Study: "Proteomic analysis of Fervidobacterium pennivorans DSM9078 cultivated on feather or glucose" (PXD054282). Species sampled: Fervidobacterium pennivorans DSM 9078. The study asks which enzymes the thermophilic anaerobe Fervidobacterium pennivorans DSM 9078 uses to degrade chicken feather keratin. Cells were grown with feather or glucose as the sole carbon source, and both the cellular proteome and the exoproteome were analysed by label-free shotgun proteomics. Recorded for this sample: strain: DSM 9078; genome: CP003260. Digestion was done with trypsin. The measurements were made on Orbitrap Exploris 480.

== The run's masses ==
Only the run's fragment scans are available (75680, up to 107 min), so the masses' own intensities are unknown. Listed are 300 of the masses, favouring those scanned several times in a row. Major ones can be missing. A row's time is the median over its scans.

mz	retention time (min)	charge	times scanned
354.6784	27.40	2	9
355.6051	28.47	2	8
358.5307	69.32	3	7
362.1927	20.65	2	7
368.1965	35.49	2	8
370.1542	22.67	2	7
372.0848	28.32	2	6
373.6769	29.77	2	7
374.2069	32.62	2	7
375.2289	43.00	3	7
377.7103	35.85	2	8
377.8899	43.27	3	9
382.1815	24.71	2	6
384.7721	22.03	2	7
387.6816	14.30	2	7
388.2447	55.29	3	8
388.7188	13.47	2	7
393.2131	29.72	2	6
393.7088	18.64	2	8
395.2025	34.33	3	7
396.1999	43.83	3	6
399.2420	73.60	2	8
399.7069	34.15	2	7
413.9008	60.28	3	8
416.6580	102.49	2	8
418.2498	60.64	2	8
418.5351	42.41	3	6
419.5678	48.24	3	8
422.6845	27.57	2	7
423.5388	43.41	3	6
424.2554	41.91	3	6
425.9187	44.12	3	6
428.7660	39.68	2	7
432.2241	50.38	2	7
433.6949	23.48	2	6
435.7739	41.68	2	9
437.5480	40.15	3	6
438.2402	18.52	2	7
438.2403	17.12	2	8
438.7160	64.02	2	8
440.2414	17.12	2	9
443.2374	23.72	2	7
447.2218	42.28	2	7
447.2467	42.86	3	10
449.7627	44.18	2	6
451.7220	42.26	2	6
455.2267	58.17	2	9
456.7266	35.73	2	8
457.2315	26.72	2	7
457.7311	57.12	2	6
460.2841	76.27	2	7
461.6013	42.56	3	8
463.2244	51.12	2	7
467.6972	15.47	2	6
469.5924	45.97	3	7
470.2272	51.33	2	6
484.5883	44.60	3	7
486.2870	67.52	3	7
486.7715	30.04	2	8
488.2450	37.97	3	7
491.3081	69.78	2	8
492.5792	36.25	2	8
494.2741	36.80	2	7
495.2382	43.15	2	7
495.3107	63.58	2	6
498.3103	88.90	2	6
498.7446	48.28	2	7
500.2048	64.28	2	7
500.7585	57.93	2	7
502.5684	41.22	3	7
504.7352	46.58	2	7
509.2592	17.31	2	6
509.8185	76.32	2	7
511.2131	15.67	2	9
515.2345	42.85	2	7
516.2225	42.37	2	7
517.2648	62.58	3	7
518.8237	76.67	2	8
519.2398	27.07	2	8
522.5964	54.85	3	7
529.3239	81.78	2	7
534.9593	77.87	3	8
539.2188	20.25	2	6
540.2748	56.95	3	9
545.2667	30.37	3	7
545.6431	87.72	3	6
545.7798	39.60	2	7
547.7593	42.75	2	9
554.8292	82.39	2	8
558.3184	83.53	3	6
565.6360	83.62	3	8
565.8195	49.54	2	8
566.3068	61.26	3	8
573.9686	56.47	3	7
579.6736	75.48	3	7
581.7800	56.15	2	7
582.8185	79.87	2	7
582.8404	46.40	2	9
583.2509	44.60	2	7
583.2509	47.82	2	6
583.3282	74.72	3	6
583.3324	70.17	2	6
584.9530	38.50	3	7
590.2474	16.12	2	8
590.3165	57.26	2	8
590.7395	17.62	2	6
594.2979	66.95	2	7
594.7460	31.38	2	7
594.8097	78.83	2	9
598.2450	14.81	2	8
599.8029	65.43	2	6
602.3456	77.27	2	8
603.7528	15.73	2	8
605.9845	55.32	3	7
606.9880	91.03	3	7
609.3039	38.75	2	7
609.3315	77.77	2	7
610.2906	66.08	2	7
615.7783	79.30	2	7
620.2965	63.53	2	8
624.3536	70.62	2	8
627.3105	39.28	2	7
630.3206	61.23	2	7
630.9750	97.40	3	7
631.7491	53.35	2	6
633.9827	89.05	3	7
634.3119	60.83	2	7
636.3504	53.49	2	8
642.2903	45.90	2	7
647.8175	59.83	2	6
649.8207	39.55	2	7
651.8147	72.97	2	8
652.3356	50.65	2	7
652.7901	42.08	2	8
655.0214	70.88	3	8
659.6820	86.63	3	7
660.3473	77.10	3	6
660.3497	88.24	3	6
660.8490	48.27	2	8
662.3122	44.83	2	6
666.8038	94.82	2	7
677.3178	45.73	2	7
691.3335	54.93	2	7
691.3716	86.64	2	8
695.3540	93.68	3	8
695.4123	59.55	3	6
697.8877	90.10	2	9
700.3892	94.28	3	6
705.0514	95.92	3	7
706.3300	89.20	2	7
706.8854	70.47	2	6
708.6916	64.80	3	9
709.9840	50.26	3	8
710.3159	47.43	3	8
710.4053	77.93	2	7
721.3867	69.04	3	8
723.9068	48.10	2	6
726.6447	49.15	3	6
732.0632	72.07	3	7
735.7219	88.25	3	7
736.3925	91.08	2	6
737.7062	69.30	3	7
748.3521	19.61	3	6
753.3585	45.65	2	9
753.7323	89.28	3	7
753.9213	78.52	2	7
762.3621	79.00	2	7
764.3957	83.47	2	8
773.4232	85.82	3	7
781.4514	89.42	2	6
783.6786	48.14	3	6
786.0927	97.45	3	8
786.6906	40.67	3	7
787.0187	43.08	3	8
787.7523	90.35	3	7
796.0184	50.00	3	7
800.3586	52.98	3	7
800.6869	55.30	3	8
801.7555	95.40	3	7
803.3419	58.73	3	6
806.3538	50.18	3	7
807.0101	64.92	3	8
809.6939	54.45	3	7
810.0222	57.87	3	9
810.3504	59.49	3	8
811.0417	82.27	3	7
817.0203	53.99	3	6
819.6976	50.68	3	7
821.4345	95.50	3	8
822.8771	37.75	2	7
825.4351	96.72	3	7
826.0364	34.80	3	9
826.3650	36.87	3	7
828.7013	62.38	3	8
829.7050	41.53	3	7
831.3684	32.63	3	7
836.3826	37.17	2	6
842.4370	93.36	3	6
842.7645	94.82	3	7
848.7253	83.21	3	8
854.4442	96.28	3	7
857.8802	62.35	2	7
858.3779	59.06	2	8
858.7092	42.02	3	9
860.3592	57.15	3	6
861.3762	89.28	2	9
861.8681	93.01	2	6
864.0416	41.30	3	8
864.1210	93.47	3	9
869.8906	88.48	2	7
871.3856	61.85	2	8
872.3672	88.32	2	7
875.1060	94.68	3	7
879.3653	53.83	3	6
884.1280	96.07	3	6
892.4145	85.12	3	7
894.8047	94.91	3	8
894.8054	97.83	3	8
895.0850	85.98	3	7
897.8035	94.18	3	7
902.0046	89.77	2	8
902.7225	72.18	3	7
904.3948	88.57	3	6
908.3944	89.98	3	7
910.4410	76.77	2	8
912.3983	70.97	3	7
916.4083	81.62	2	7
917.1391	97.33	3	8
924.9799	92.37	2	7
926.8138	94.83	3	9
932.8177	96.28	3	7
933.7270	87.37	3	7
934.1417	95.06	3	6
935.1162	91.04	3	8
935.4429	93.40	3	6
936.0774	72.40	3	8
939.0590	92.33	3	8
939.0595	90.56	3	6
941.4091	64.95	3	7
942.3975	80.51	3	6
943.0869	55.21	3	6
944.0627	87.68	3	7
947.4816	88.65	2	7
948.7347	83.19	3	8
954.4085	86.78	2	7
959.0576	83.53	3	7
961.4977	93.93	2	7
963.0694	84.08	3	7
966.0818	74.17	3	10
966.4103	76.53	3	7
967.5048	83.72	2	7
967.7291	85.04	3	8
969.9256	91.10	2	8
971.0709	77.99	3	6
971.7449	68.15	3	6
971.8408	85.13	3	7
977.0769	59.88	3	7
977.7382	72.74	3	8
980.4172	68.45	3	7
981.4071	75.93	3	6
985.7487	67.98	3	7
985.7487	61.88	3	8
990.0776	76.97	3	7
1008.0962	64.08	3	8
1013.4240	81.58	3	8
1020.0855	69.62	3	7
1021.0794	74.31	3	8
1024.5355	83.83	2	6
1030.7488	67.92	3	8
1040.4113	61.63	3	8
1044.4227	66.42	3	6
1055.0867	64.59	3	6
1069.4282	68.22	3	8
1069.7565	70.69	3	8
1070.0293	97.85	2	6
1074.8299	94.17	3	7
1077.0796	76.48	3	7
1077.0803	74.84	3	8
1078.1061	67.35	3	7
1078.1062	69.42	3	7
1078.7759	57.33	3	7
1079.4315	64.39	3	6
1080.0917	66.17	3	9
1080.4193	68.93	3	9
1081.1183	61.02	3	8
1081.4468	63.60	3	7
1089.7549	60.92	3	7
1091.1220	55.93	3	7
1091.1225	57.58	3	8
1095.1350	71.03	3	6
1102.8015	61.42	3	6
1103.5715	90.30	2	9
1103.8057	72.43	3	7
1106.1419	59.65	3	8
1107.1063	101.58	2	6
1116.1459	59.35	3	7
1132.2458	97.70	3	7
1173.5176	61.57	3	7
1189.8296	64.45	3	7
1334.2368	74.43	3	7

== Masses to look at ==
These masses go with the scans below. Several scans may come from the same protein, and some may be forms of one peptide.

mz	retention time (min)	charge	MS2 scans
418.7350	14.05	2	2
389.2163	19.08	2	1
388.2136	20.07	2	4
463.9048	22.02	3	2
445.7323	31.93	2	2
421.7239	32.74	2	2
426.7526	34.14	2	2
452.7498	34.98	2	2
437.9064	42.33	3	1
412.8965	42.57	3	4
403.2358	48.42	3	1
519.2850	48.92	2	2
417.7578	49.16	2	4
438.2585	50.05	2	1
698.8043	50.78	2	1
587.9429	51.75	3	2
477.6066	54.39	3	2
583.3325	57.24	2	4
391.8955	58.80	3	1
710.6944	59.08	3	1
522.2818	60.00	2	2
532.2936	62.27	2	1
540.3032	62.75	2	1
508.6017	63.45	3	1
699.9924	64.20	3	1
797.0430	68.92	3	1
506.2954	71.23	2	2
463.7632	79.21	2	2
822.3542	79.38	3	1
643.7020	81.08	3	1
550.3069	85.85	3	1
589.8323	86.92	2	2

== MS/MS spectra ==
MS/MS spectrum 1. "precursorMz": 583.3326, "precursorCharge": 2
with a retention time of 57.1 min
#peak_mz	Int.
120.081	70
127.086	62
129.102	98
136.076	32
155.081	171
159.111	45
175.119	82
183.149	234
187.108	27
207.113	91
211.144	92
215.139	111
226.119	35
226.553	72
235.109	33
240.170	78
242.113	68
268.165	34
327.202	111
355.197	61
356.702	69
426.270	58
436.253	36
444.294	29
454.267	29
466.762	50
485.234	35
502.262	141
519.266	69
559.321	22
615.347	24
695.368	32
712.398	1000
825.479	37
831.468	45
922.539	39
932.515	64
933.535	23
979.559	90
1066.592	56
Peptide call: VSGPIPLPTER
P(correct): 99%
Alternative assignments: none found
Identified fragments: [(127.09, "int. GP-CO"), (155.08, "int. GP"), (159.11, "a2"), (175.12, "y1"), (183.15, "int. PI-CO"), (187.11, "b2"), (211.14, "int. PI"), (226.12, "b3-H2O"), (242.11, "int. SGP"), (268.17, "int. GPI"), (355.20, "int. SGPI"), (356.70, "y6 2+"), (426.27, "a5"), (436.25, "b5-H2O"), (454.27, "b5"), (485.23, "y4-NH3"), (502.26, "y4"), (615.35, "y5"), (695.37, "y6-NH3"), (712.40, "y6"), (825.48, "y7"), (922.54, "y8"), (979.56, "y9"), (1066.59, "y10")]

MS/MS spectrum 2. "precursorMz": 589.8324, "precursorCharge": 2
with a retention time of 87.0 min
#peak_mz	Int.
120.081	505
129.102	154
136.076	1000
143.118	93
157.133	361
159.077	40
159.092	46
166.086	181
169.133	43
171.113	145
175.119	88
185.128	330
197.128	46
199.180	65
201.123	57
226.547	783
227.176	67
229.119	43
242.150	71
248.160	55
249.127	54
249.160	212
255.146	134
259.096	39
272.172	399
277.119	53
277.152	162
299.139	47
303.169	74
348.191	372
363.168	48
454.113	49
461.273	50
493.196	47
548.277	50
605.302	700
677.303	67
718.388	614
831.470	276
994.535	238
Peptide call: ALYLLGFEPR
P(correct): 99%
Alternative assignments: none found
Identified fragments: [(120.08, "immonium F"), (136.08, "immonium Y"), (143.12, "int. LG-CO"), (157.13, "a2"), (171.11, "int. LG"), (175.12, "y1"), (185.13, "b2"), (199.18, "int. LL-CO"), (227.18, "int. LL"), (249.16, "int. LY-CO"), (255.15, "y2-NH3"), (272.17, "y2"), (277.12, "int. FE"), (277.15, "int. LY"), (348.19, "b3"), (461.27, "b4"), (548.28, "y4"), (605.30, "y5"), (718.39, "y6"), (831.47, "y7"), (994.54, "y8")]

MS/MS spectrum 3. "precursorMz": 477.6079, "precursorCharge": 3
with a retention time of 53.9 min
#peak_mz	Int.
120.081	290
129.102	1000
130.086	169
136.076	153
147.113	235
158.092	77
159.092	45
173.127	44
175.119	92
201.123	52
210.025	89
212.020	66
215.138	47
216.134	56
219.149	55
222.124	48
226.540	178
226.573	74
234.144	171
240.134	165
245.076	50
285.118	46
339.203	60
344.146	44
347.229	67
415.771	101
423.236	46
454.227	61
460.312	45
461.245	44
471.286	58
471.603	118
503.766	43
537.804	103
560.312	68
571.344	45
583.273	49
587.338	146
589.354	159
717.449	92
Peptide call: EKVDELKELLSK
P(correct): 99%
Alternative assignments: none found
Identified fragments: [(129.10, "y1-H2O"), (130.09, "y1-NH3"), (147.11, "y1"), (173.13, "int. LS-CO"), (201.12, "int. LS"), (216.13, "y2-H2O"), (234.14, "y2"), (240.13, "b2-H2O"), (245.08, "int. DE"), (339.20, "b3-H2O"), (344.15, "int. VDE"), (347.23, "y3"), (415.77, "y7 2+"), (454.23, "b4-H2O"), (460.31, "y4"), (471.29, "y8-H2O 2+"), (471.60, "p-H2O 3+"), (537.80, "y9 2+"), (571.34, "y5-H2O"), (583.27, "b5-H2O"), (587.34, "y10 2+"), (589.35, "y5"), (717.45, "y6")]

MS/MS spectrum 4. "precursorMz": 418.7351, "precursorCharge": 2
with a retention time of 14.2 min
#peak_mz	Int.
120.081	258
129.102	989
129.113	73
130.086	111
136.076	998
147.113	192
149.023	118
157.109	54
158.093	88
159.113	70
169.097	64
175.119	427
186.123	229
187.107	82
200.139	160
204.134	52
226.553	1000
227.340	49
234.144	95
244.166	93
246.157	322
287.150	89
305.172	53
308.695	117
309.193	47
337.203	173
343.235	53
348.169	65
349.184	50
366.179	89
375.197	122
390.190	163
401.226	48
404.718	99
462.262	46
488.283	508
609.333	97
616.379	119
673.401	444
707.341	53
Peptide call: YGKIEAR
P(correct): 99%
Alternative assignments: none found
Identified fragments: [(129.11, "immonium R"), (136.08, "immonium Y"), (157.11, "y1-H2O"), (158.09, "y1-NH3"), (175.12, "y1"), (186.12, "int. GK"), (246.16, "y2"), (287.15, "b5-H2O 2+"), (308.70, "y5 2+"), (337.20, "y6 2+"), (349.18, "b3"), (375.20, "y3"), (488.28, "y4"), (616.38, "y5"), (673.40, "y6")]

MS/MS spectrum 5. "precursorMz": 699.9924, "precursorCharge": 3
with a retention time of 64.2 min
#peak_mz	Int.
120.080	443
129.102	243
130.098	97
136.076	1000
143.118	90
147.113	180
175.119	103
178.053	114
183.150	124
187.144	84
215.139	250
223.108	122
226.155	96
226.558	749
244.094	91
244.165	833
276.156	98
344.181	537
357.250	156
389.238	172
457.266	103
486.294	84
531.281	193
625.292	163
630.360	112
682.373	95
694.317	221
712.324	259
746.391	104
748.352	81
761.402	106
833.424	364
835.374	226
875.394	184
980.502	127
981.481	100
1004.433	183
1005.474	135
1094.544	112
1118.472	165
Peptide call: HGITSESYENFSEEVLEK
P(correct): 99%
Alternative assignments: none found
Identified fragments: [(120.08, "immonium F"), (129.10, "y1-H2O"), (136.08, "immonium Y"), (147.11, "y1"), (187.14, "int. IT-CO"), (215.14, "int. IT"), (244.09, "int. EN"), (276.16, "y2"), (389.24, "y3"), (625.29, "b6"), (694.32, "p-NH3 3+"), (712.32, "b7"), (746.39, "y6"), (833.42, "y7"), (875.39, "b8"), (980.50, "y8"), (1004.43, "b9"), (1094.54, "y9"), (1118.47, "b10")]

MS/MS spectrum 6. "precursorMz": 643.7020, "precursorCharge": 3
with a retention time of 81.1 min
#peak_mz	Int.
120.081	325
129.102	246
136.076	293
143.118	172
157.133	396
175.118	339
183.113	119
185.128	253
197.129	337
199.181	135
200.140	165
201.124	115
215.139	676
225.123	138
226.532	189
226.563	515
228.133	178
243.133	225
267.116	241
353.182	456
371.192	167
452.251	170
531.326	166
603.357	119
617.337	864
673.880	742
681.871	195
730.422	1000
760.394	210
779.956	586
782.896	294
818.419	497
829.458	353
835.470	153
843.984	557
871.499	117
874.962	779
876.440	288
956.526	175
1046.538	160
Peptide call: EIQVLIGISSYRNPLAR
P(correct): 45%
Alternative assignments: ELQVLIGISSYRNPLAR (prob. 45%)
Identified fragments under the best match: [(136.08, "immonium Y"), (157.13, "int. LA-CO"), (175.12, "y1"), (183.11, "int. IS-H2O"), (185.13, "int. LA"), (200.14, "int. QV-CO"), (201.12, "int. IS"), (215.14, "a2"), (225.12, "b2-H2O"), (228.13, "int. QV"), (243.13, "b2"), (353.18, "b3-H2O"), (371.19, "b3"), (452.25, "b4-H2O"), (617.34, "y11 2+"), (673.88, "y12 2+"), (730.42, "y13 2+"), (779.96, "y14 2+"), (835.47, "y15-NH3 2+"), (843.98, "y15 2+"), (1046.54, "y9-NH3")]

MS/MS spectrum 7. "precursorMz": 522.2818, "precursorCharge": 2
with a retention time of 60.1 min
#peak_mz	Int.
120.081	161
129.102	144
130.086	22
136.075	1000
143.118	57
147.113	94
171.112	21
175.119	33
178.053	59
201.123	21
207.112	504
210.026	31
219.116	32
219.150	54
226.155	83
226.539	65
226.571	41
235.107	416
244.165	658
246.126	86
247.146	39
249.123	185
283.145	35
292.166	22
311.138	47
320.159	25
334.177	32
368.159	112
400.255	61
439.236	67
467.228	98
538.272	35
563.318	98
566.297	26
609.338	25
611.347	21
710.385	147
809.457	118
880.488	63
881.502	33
Peptide call: YAVFYGVPK
P(correct): 99%
Alternative assignments: none found
Identified fragments: [(120.08, "immonium F"), (129.10, "y1-H2O"), (130.09, "y1-NH3"), (136.08, "immonium Y"), (143.12, "int. AV-CO"), (147.11, "y1"), (171.11, "int. AV"), (207.11, "a2"), (219.15, "int. VF-CO"), (226.16, "y2-H2O"), (235.11, "b2"), (244.17, "y2"), (247.15, "int. VF"), (283.15, "int. FY-CO"), (311.14, "int. FY"), (320.16, "int. YGV"), (334.18, "b3"), (368.16, "int. FYG"), (400.26, "y4"), (467.23, "int. VFYG"), (563.32, "y5"), (710.39, "y6"), (809.46, "y7"), (880.49, "y8")]

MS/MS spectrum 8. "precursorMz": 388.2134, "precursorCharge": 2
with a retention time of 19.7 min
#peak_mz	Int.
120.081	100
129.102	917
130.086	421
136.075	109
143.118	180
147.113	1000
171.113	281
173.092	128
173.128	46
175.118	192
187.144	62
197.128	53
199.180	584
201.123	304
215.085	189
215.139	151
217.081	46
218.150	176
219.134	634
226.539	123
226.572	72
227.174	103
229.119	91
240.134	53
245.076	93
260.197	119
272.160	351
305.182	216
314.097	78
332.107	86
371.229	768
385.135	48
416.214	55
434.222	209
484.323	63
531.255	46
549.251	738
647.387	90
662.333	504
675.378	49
Peptide call: LLDESAK
P(correct): 99%
Alternative assignments: none found
Identified fragments: [(129.10, "y1-H2O"), (130.09, "y1-NH3"), (147.11, "y1"), (199.18, "a2"), (201.12, "y2-NH3"), (217.08, "int. ES"), (218.15, "y2"), (227.17, "b2"), (229.12, "int. LD"), (245.08, "int. DE"), (305.18, "y3"), (314.10, "int. DES-H2O"), (332.11, "int. DES"), (416.21, "y4-H2O"), (434.22, "y4"), (549.25, "y5"), (662.33, "y6")]

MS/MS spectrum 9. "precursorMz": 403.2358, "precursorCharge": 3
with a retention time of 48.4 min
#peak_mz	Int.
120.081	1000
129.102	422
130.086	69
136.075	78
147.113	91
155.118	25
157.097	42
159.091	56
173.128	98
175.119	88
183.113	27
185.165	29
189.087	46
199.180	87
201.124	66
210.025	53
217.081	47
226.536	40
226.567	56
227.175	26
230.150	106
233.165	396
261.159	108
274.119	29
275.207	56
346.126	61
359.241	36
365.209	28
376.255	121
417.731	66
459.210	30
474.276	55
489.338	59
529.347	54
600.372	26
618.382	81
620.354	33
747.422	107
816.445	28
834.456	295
Peptide call: FILSEEITKK
P(correct): 99%
Alternative assignments: none found
Identified fragments: [(120.08, "immonium F"), (129.10, "y1-H2O"), (130.09, "y1-NH3"), (147.11, "y1"), (173.13, "int. LS-CO"), (183.11, "int. LS-H2O"), (189.09, "int. SE-CO"), (199.18, "int. IL-CO"), (201.12, "int. LS"), (217.08, "int. SE"), (227.18, "int. IL"), (230.15, "int. TK"), (233.17, "a2"), (261.16, "b2"), (275.21, "y2"), (346.13, "int. SEE"), (365.21, "y6-H2O 2+"), (376.26, "y3"), (417.73, "y7 2+"), (459.21, "int. LSEE"), (474.28, "y8 2+"), (489.34, "y4"), (600.37, "y5-H2O"), (618.38, "y5"), (747.42, "y6"), (816.45, "y7-H2O"), (834.46, "y7")]

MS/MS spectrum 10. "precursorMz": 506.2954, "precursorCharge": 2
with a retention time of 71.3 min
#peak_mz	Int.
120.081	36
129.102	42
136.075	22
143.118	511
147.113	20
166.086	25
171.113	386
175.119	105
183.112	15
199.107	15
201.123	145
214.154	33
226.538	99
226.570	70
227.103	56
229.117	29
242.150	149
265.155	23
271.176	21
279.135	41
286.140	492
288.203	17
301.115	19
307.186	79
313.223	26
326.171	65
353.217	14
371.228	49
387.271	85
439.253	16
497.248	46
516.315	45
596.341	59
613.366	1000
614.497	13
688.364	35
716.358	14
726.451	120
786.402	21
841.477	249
Peptide call: GLDIPEVIR
P(correct): 99%
Alternative assignments: none found
Identified fragments: [(143.12, "a2"), (171.11, "b2"), (175.12, "y1"), (199.11, "int. PE-CO"), (201.12, "int. LD-CO"), (227.10, "int. PE"), (229.12, "int. LD"), (271.18, "y2-NH3"), (286.14, "b3"), (288.20, "y2"), (307.19, "y5 2+"), (326.17, "int. DIP"), (387.27, "y3"), (439.25, "int. LDIP"), (516.32, "y4"), (596.34, "y5-NH3"), (613.37, "y5"), (726.45, "y6"), (841.48, "y7")]

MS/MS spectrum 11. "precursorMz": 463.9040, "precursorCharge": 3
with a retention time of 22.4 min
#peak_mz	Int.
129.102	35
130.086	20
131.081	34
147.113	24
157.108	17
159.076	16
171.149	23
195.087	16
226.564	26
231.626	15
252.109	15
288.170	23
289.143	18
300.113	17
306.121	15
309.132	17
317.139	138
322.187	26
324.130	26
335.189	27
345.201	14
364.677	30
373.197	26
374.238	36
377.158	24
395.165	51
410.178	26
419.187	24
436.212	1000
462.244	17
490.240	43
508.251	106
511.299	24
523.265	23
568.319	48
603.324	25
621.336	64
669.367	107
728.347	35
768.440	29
Peptide call: SADDITLRQEGGK
P(correct): 90%
Alternative assignments: none found
Identified fragments: [(129.10, "y1-H2O"), (130.09, "y1-NH3"), (131.08, "y3 2+"), (147.11, "y1"), (159.08, "b2")]
Apparently also in the isolation window: EGHAIIVTGHNLK (3+), giving b3 324.13, y3 374.24, b4 395.17, b5 508.25, y4 511.30, y5 568.32, b6 621.34, y6 669.37, y7 768.44

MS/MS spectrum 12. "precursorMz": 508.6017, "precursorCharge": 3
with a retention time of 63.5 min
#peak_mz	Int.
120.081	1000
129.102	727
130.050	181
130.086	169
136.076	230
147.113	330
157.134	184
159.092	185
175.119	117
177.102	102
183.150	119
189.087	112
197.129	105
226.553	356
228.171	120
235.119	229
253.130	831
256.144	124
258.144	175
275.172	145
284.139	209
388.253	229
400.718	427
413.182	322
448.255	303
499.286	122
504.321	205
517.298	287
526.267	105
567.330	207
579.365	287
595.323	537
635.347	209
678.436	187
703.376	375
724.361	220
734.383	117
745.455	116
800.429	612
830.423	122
Peptide call: KYVGFEPWELQK
P(correct): 99%
Alternative assignments: none found
Identified fragments: [(120.08, "immonium F"), (129.10, "y1-H2O"), (130.09, "y1-NH3"), (136.08, "immonium Y"), (147.11, "y1"), (159.09, "immonium W"), (256.14, "int. PW-CO"), (258.14, "y2-NH3"), (275.17, "y2"), (284.14, "int. PW"), (388.25, "y3"), (400.72, "y6 2+"), (413.18, "int. EPW"), (448.26, "b4"), (499.29, "y4-H2O"), (517.30, "y4"), (526.27, "int. PWEL"), (567.33, "a5"), (595.32, "b5"), (703.38, "y5"), (724.36, "b6"), (800.43, "y6")]

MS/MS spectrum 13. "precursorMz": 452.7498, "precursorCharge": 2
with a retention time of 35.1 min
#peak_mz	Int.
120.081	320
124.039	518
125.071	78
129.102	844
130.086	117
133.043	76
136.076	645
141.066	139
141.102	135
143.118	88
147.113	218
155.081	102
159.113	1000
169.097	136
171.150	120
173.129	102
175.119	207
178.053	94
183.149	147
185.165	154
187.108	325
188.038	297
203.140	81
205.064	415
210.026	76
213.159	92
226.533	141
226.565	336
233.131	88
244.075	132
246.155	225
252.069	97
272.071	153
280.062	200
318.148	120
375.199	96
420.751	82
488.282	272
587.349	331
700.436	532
Peptide call: GM[Oxidation]LVIEAR
P(correct): 99%
Alternative assignments: none found
Identified fragments: [(141.07, "b2-CH4SO"), (175.12, "y1"), (205.06, "b2"), (246.16, "y2"), (318.15, "b3"), (375.20, "y3"), (420.75, "p-CH4SO 2+"), (488.28, "y4"), (587.35, "y5"), (700.44, "y6")]

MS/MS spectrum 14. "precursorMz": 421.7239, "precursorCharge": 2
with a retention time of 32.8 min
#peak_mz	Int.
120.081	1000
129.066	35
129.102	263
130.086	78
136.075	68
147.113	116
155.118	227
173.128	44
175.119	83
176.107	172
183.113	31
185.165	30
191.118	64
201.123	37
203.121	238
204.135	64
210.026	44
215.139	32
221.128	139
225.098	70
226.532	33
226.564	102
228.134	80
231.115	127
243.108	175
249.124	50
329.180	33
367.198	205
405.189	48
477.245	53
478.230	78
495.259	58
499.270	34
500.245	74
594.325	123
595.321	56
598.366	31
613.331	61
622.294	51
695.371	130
Peptide call: FTVQYGK
P(correct): 99%
Alternative assignments: none found
Identified fragments: [(120.08, "immonium F"), (129.10, "y1-H2O"), (130.09, "y1-NH3"), (136.08, "immonium Y"), (147.11, "y1"), (173.13, "int. TV-CO"), (183.11, "int. TV-H2O"), (201.12, "int. TV"), (204.14, "y2"), (221.13, "a2"), (228.13, "int. VQ"), (231.12, "b2-H2O"), (249.12, "b2"), (329.18, "int. TVQ"), (367.20, "y3"), (477.25, "y4-H2O"), (478.23, "y4-NH3"), (495.26, "y4"), (594.33, "y5"), (622.29, "b5-NH3"), (695.37, "y6")]

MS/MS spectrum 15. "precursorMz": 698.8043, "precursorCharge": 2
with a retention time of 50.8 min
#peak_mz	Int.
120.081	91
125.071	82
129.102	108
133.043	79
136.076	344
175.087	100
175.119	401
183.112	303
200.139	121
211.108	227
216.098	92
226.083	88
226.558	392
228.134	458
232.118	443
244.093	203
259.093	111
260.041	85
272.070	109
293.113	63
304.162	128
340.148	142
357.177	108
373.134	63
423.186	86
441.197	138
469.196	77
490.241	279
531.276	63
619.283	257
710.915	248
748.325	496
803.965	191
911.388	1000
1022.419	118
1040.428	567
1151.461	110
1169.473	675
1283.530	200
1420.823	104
Peptide call: LNEEYEEWER
P(correct): 99%
Alternative assignments: none found
Identified fragments: [(136.08, "immonium Y"), (175.12, "y1"), (200.14, "a2"), (211.11, "b2-NH3"), (216.10, "int. NE-CO"), (226.08, "int. NE-H2O"), (228.13, "b2"), (244.09, "int. NE"), (259.09, "int. EE"), (293.11, "int. EY"), (304.16, "y2"), (340.15, "b3-NH3"), (357.18, "b3"), (373.13, "int. NEE"), (469.20, "b4-NH3"), (490.24, "y3"), (619.28, "y4"), (748.33, "y5"), (911.39, "y6"), (1022.42, "y7-H2O"), (1040.43, "y7"), (1151.46, "y8-H2O"), (1169.47, "y8")]

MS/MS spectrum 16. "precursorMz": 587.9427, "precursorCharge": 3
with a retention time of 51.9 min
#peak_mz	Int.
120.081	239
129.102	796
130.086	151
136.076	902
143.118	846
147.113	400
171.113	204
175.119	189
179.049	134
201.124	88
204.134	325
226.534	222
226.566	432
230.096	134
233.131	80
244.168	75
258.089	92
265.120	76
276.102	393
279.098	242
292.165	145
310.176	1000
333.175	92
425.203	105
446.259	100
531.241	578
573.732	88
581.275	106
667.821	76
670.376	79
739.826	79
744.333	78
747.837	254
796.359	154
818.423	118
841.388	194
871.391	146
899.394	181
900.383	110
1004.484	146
Peptide call: GLPC[Carbamidomethyl]ENC[Carbamidomethyl]LKEDIEGK
P(correct): 99%
Alternative assignments: none found
Identified fragments: [(129.10, "y1-H2O"), (130.09, "y1-NH3"), (143.12, "a2"), (147.11, "y1"), (171.11, "b2"), (204.13, "y2"), (333.18, "y3"), (446.26, "y4"), (531.24, "y13 3+"), (667.82, "y11 2+"), (747.84, "y12 2+"), (796.36, "y13 2+"), (818.42, "y7")]

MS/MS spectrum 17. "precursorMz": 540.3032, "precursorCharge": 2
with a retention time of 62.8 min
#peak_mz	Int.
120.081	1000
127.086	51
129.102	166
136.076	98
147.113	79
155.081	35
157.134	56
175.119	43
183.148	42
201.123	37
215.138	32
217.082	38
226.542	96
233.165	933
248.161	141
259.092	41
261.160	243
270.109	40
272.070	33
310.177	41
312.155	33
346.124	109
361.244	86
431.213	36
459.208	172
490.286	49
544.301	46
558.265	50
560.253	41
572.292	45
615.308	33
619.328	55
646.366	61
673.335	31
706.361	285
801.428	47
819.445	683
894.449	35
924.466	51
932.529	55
Relative to scan 9, this peptide measures about 128.09 Da lighter. Shared peaks include that scan's b2 and y1. Shifted by that mass: scan 9's y3 to 248.16 (y2 here), y4 to 361.24 (y3 here), y5 to 490.29 (y4 here), y6 to 619.33 (y5 here), y7 to 706.36 (y6 here).
Peptide call: FILSEEITK
P(correct): 99%
Alternative assignments: none found
Identified fragments: [(120.08, "immonium F"), (129.10, "y1-H2O"), (147.11, "y1"), (201.12, "int. LS"), (215.14, "int. IT"), (217.08, "int. SE"), (233.17, "a2"), (248.16, "y2"), (259.09, "int. EE"), (261.16, "b2"), (346.12, "int. SEE"), (361.24, "y3"), (459.21, "int. LSEE"), (490.29, "y4"), (619.33, "y5"), (706.36, "y6"), (801.43, "y7-H2O"), (819.45, "y7"), (932.53, "y8")]

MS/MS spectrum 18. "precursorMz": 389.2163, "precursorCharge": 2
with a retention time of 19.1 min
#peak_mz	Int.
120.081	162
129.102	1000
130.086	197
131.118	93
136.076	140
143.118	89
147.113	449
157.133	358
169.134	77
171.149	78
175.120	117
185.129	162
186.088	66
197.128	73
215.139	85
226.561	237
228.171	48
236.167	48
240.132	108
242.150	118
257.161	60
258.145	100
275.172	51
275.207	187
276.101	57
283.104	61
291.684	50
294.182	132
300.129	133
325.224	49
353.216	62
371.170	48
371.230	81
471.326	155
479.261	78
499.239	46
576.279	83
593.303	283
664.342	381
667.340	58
Peptide call: LANGQFK
P(correct): 98%
Alternative assignments: none found
Identified fragments: [(120.08, "immonium F"), (129.10, "y1-H2O"), (130.09, "y1-NH3"), (147.11, "y1"), (157.13, "a2"), (185.13, "b2"), (186.09, "int. AN"), (240.13, "y4 2+"), (294.18, "y2"), (300.13, "int. NGQ"), (371.17, "int. ANGQ"), (479.26, "y4"), (576.28, "y5-NH3"), (593.30, "y5"), (664.34, "y6")]

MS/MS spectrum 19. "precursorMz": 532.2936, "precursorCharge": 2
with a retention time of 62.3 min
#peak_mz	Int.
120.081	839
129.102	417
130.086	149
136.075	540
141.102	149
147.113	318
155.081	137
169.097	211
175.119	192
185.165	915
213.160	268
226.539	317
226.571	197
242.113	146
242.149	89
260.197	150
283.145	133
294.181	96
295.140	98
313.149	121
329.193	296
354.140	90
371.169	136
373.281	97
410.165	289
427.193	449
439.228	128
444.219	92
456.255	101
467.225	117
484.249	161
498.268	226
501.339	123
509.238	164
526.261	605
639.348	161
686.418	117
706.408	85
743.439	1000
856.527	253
Peptide call: QASALEAVFK
P(correct): 55%
Alternative assignments: GARDYQILK (prob. 15%)
Identified fragments under the best match: [(120.08, "immonium F"), (129.10, "y1-H2O"), (130.09, "y1-NH3"), (147.11, "y1"), (294.18, "y2"), (706.41, "y6")]

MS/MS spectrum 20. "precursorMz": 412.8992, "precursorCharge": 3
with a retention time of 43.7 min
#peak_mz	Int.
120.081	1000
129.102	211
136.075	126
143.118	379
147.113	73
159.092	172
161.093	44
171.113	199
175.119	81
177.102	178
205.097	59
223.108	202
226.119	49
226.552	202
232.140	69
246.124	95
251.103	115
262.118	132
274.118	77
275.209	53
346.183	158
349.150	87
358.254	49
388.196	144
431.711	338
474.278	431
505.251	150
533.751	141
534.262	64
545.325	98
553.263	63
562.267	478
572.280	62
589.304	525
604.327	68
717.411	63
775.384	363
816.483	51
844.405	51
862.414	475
Peptide call: GLSYVLVDDKK
P(correct): 90%
Alternative assignments: none found
Identified fragments: [(129.10, "y1-H2O"), (136.08, "immonium Y"), (143.12, "a2"), (147.11, "y1"), (171.11, "b2"), (275.21, "y2"), (604.33, "y5"), (717.41, "y6"), (816.48, "y7")]
Apparently also in the isolation window: LGGFSWDKNGR (3+), giving y1 175.12, y2 232.14, y3 346.18, y4 474.28, y5 589.30, y6 775.38, y7 862.41

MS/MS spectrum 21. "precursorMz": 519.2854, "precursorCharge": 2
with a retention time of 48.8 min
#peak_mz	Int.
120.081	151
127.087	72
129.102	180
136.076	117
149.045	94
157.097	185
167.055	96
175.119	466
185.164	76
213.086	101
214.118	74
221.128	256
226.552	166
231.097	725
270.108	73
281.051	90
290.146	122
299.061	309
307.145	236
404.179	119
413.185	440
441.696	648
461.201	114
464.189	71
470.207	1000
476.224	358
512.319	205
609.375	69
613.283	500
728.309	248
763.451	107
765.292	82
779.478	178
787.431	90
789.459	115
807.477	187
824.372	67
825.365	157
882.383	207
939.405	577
Peptide call: IRLEPPTPD
P(correct): 70%
Alternative assignments: none found
Identified fragments: [(213.09, "y2-H2O"), (231.10, "y2"), (512.32, "b4"), (609.38, "b5"), (779.48, "a7"), (789.46, "b7-H2O"), (807.48, "b7")]

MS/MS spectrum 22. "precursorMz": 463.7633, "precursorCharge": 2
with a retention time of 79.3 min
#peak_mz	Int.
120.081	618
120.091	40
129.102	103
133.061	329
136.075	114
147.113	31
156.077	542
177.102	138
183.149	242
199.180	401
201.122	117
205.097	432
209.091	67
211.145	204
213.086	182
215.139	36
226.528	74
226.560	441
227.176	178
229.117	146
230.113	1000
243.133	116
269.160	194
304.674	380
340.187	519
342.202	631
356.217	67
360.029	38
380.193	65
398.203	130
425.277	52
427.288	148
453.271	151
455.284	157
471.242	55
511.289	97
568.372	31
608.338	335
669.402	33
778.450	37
Peptide call: LIDIIEPN
P(correct): 99%
Alternative assignments: none found
Identified fragments: [(133.06, "y1"), (199.18, "a2"), (213.09, "y2-NH3"), (227.18, "b2"), (230.11, "y2"), (340.19, "int. IEP"), (342.20, "b3"), (356.22, "int. IIE"), (427.29, "a4"), (453.27, "int. IIEP"), (455.28, "b4"), (471.24, "int. DIIE"), (568.37, "b5")]

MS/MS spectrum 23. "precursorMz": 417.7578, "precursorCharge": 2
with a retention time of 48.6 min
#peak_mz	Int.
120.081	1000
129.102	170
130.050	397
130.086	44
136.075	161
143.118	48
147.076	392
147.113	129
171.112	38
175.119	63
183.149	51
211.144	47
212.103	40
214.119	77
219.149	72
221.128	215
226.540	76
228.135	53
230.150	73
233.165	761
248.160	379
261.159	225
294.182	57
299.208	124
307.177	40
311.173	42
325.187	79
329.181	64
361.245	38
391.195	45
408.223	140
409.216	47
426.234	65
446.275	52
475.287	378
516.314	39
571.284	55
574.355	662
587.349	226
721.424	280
Peptide call: LFVGGITK
P(correct): 99%
Alternative assignments: none found
Identified fragments: [(120.08, "immonium F"), (129.10, "y1-H2O"), (130.09, "y1-NH3"), (143.12, "int. GI-CO"), (147.11, "y1"), (171.11, "int. GI"), (214.12, "int. VGG"), (228.14, "int. GGI"), (230.15, "y2-H2O"), (233.17, "a2"), (248.16, "y2"), (261.16, "b2"), (329.18, "int. GGIT"), (361.25, "y3"), (475.29, "y5"), (574.36, "y6"), (587.35, "b6"), (721.42, "y7")]

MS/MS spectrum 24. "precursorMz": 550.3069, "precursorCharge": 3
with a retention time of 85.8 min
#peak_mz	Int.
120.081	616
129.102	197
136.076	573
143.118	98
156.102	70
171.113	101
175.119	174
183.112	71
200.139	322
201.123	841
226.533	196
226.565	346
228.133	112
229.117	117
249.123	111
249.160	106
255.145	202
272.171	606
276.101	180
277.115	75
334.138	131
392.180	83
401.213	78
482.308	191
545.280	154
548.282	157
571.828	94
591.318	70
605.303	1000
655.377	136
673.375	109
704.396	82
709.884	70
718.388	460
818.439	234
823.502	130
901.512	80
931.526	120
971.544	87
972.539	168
Against scan 2, this peptide measures about 470.25 Da heavier. Shared peaks include scan 2's y1, y2, y4, y5 and y6. Shifted by that mass: that scan's b2 to 655.38 (b6 here), b3 to 818.44 (b7 here), b4 to 931.53 (b8 here).
Peptide call: NIDKALYLLGFEPR
P(correct): 99%
Alternative assignments: none found
Identified fragments: [(120.08, "immonium F"), (136.08, "immonium Y"), (143.12, "int. LG-CO"), (171.11, "int. LG"), (175.12, "y1"), (200.14, "a2"), (201.12, "int. ID-CO"), (228.13, "b2"), (229.12, "int. ID"), (249.12, "int. FE-CO"), (255.15, "y2-NH3"), (272.17, "y2"), (277.12, "int. FE"), (334.14, "int. GFE"), (401.21, "y3"), (548.28, "y4"), (605.30, "y5"), (655.38, "b6"), (718.39, "y6"), (818.44, "b7"), (931.53, "b8")]

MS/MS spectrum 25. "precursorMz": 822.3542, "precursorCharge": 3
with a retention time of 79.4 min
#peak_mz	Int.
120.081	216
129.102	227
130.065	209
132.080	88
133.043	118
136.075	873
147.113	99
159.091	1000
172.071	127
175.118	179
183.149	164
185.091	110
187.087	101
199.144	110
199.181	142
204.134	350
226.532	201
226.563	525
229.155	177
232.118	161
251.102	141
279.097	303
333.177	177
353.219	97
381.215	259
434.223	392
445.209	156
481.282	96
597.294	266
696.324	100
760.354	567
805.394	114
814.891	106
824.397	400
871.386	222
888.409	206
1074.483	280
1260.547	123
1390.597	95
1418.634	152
Peptide call: YDIGNNNGWGNGEWQYYTEGK
P(correct): 99%
Alternative assignments: none found
Identified fragments: [(129.10, "y1-H2O"), (136.08, "immonium Y"), (147.11, "y1"), (159.09, "immonium W"), (172.07, "int. GN"), (204.13, "y2"), (251.10, "a2"), (279.10, "b2"), (333.18, "y3"), (434.22, "y4"), (597.29, "y5"), (760.35, "y6"), (871.39, "y7-NH3"), (888.41, "y7"), (1074.48, "y8"), (1260.55, "y10")]

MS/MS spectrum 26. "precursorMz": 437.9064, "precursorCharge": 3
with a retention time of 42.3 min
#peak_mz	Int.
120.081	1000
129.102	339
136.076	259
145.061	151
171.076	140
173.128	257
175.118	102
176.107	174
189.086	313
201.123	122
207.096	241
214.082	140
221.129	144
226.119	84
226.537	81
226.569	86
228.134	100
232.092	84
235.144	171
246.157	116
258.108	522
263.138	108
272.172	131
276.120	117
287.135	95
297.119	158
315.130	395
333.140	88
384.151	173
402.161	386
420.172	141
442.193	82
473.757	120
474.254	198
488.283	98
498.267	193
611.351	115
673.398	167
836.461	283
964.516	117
Relative to scan 14, this peptide measures about 469.26 Da heavier. Moved by the same mass: scan 14's y2 to 673.40 (y6 here), y3 to 836.46 (y7 here), y4 to 964.52 (y8 here).
Peptide call: FTVQYGKIEAR
P(correct): 99%
Alternative assignments: none found
Identified fragments: [(120.08, "immonium F"), (136.08, "immonium Y"), (175.12, "y1"), (221.13, "a2"), (246.16, "y2"), (473.76, "y8-H2O 2+"), (474.25, "y8-NH3 2+"), (488.28, "y4"), (673.40, "y6"), (836.46, "y7"), (964.52, "y8")]

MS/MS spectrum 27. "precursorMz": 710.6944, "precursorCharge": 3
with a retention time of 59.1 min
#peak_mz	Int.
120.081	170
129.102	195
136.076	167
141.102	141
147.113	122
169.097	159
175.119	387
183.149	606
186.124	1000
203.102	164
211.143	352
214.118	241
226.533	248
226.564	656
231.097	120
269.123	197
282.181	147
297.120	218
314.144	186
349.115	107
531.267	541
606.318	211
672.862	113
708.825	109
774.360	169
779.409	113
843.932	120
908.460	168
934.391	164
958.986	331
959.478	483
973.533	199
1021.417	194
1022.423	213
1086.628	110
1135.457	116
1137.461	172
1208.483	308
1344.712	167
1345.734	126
Peptide call: NVTEENVEEINSLREQVK
P(correct): 90%
Alternative assignments: none found
Identified fragments: [(129.10, "y1-H2O"), (147.11, "y1"), (186.12, "a2"), (214.12, "b2"), (672.86, "y11 2+"), (779.41, "y13 2+"), (843.93, "y14 2+"), (908.46, "y15 2+"), (958.99, "y16 2+"), (973.53, "y8"), (1086.63, "y9"), (1344.71, "y11")]

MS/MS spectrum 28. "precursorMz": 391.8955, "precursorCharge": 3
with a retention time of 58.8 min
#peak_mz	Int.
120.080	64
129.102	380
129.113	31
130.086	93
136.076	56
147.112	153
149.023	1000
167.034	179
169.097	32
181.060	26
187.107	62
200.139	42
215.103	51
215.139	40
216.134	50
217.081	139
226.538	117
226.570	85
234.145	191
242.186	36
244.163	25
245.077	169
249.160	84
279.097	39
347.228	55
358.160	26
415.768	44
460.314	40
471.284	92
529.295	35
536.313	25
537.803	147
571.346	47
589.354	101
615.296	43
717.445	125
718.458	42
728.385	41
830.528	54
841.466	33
Relative to scan 3, the neutral mass is about 257.14 Da lighter. Recurring here: scan 3's y1, y2, y3, y4, y5, y6, y7 2+ and y9 2+.
Peptide call: VDELKELLSK
P(correct): 99%
Alternative assignments: none found
Identified fragments: [(129.10, "y1-H2O"), (130.09, "y1-NH3"), (147.11, "y1"), (187.11, "a2"), (215.10, "b2"), (216.13, "y2-H2O"), (234.15, "y2"), (347.23, "y3"), (358.16, "int. DEL"), (415.77, "y7 2+"), (460.31, "y4"), (471.28, "y8-H2O 2+"), (529.30, "y9-NH3 2+"), (537.80, "y9 2+"), (571.35, "y5-H2O"), (589.35, "y5"), (717.45, "y6"), (830.53, "y7")]

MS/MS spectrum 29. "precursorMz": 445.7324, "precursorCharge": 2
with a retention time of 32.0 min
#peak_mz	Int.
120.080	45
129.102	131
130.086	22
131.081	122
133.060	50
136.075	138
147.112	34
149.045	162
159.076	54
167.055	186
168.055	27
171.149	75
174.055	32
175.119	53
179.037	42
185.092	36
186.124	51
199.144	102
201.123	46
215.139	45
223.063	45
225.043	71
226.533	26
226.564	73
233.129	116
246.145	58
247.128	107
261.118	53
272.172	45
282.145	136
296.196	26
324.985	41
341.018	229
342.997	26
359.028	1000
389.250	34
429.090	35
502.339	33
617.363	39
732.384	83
Peptide call: SADDITLR
P(correct): 90%
Alternative assignments: none found
Identified fragments: [(131.08, "a2"), (159.08, "b2"), (175.12, "y1"), (389.25, "y3"), (502.34, "y4"), (617.36, "y5"), (732.38, "y6")]

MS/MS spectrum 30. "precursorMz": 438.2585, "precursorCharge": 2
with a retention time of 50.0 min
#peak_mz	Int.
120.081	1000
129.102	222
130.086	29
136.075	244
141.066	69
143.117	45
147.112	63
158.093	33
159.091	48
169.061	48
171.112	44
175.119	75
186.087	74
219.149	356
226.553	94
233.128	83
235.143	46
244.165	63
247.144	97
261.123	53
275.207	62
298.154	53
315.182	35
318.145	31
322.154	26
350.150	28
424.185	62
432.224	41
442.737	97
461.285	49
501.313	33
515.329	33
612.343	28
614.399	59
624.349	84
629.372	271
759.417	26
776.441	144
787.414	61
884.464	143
Peptide call: VFNNLIR
P(correct): 98%
Alternative assignments: none found
Identified fragments: [(120.08, "immonium F"), (158.09, "y1-NH3"), (175.12, "y1"), (219.15, "a2"), (247.14, "b2"), (515.33, "y4"), (612.34, "y5-NH3"), (629.37, "y5"), (759.42, "y6-NH3"), (776.44, "y6")]
Apparently also in the isolation window: FVANPYYWKK (3+), giving y1 147.11, y2 275.21, b4 432.22, y3 461.29, y4 624.35, y5 787.41, y6 884.46

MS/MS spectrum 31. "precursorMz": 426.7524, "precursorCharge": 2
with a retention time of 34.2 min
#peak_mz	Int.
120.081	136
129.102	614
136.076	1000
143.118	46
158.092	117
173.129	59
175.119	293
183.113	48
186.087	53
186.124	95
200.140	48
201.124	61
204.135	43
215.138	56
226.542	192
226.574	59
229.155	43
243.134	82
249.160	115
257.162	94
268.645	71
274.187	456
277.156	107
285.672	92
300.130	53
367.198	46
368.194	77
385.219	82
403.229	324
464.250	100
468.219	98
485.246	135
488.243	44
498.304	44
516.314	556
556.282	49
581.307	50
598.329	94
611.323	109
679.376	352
Peptide call: IKFPYGK
P(correct): 99%
Alternative assignments: none found
Identified fragments: [(120.08, "immonium F"), (129.10, "y1-H2O"), (136.08, "immonium Y"), (186.12, "y2-H2O"), (204.14, "y2"), (367.20, "y3"), (464.25, "y4"), (611.32, "y5")]

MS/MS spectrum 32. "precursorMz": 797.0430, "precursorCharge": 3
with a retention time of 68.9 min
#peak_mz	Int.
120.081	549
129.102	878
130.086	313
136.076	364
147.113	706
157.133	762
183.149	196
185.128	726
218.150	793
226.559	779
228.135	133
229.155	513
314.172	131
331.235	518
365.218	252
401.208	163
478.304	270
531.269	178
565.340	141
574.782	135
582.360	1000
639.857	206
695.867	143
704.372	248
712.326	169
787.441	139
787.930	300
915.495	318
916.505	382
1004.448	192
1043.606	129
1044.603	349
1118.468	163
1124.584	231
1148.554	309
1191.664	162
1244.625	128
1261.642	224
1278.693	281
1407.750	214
Against scan 5, the neutral mass is about 291.15 Da heavier. Recurring here: that scan's b7, b10 and y1. Moved by the same mass: scan 5's y7 to 1124.58 (y9 here).
Peptide call: HGITSESYENFSEEVLEKYK
P(correct): 90%
Alternative assignments: none found
Identified fragments: [(120.08, "immonium F"), (129.10, "y1-H2O"), (130.09, "y1-NH3"), (136.08, "immonium Y"), (147.11, "y1"), (712.33, "b7"), (1118.47, "b10"), (1124.58, "y9")]

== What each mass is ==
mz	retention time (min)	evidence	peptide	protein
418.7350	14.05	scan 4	YGKIEAR	Beta-glucanase/beta-glucan synthetase (H9UAN5)
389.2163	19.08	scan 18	LANGQFK	rgy
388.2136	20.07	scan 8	LLDESAK	rpsJ
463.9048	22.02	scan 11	SADDITLRQEGGK	rgy
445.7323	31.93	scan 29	SADDITLR	rgy
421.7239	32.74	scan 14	FTVQYGK	Beta-glucanase/beta-glucan synthetase (H9UAN5)
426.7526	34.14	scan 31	IKFPYGK	Beta-glucanase/beta-glucan synthetase (H9UAN5)
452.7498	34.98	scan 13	GM[Oxidation]LVIEAR	Beta-glucanase/beta-glucan synthetase (H9UAN5)
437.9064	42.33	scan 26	FTVQYGKIEAR	Beta-glucanase/beta-glucan synthetase (H9UAN5)
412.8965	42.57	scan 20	GLSYVLVDDKK	rgy
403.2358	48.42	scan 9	FILSEEITKK	rgy
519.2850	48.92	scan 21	IRLEPPTPD (uncertain)	Beta-glucanase/beta-glucan synthetase (H9UAN5), if the peptide is right
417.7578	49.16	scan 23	LFVGGITK	rgy
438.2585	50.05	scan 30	VFNNLIR	rgy
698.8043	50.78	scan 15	LNEEYEEWER	rgy
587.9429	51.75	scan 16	GLPC[Carbamidomethyl]ENC[Carbamidomethyl]LKEDIEGK	rgy
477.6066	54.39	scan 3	EKVDELKELLSK	rgy
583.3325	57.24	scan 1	VSGPIPLPTER	rpsJ
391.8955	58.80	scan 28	VDELKELLSK	rgy
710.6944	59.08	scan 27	NVTEENVEEINSLREQVK	rgy
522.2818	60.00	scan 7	YAVFYGVPK	rgy
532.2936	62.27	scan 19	QASALEAVFK (uncertain)	rgy, if the peptide is right
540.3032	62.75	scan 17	FILSEEITK	rgy
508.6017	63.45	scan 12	KYVGFEPWELQK	rgy
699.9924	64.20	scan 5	HGITSESYENFSEEVLEK	rgy
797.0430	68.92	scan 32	HGITSESYENFSEEVLEKYK	rgy
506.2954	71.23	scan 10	GLDIPEVIR	rgy
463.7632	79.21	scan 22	LIDIIEPN	rpsJ
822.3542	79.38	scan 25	YDIGNNNGWGNGEWQYYTEGK	Beta-glucanase/beta-glucan synthetase (H9UAN5)
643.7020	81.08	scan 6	EIQVLIGISSYRNPLAR (I or L uncertain)	rgy
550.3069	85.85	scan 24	NIDKALYLLGFEPR	rgy
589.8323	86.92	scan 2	ALYLLGFEPR	rgy

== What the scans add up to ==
- Scans 1, 8 and 22: 3 peptides of Small ribosomal subunit protein uS10 (rpsJ, H9UD98). These scans cover residues 17-23, 36-46 and 73-80 of its 102 residues.
- Scans 2, 3, 5, 6, 7, 9, 10, 11, 12, 15, 16, 17, 18, 20, 23, 24, 27, 28, 29, 30 and 32: 21 peptides of Reverse gyrase (rgy, H9UDK4). These scans cover residues 34-48, 66-75, 79-90, 175-181, 218-231, 245-262, 347-378, 381-415, 484-493, 496-508 and 529-554 of its 1146 residues. Scan 19 may belong here too.
- Scans 4, 13, 14, 25, 26 and 31: 6 peptides of Beta-glucanase/beta-glucan synthetase (Ferpe_0438, H9UAN5). These scans cover residues 64-84, 91-98 and 122-139 of its 291 residues. Scan 21 may belong here too.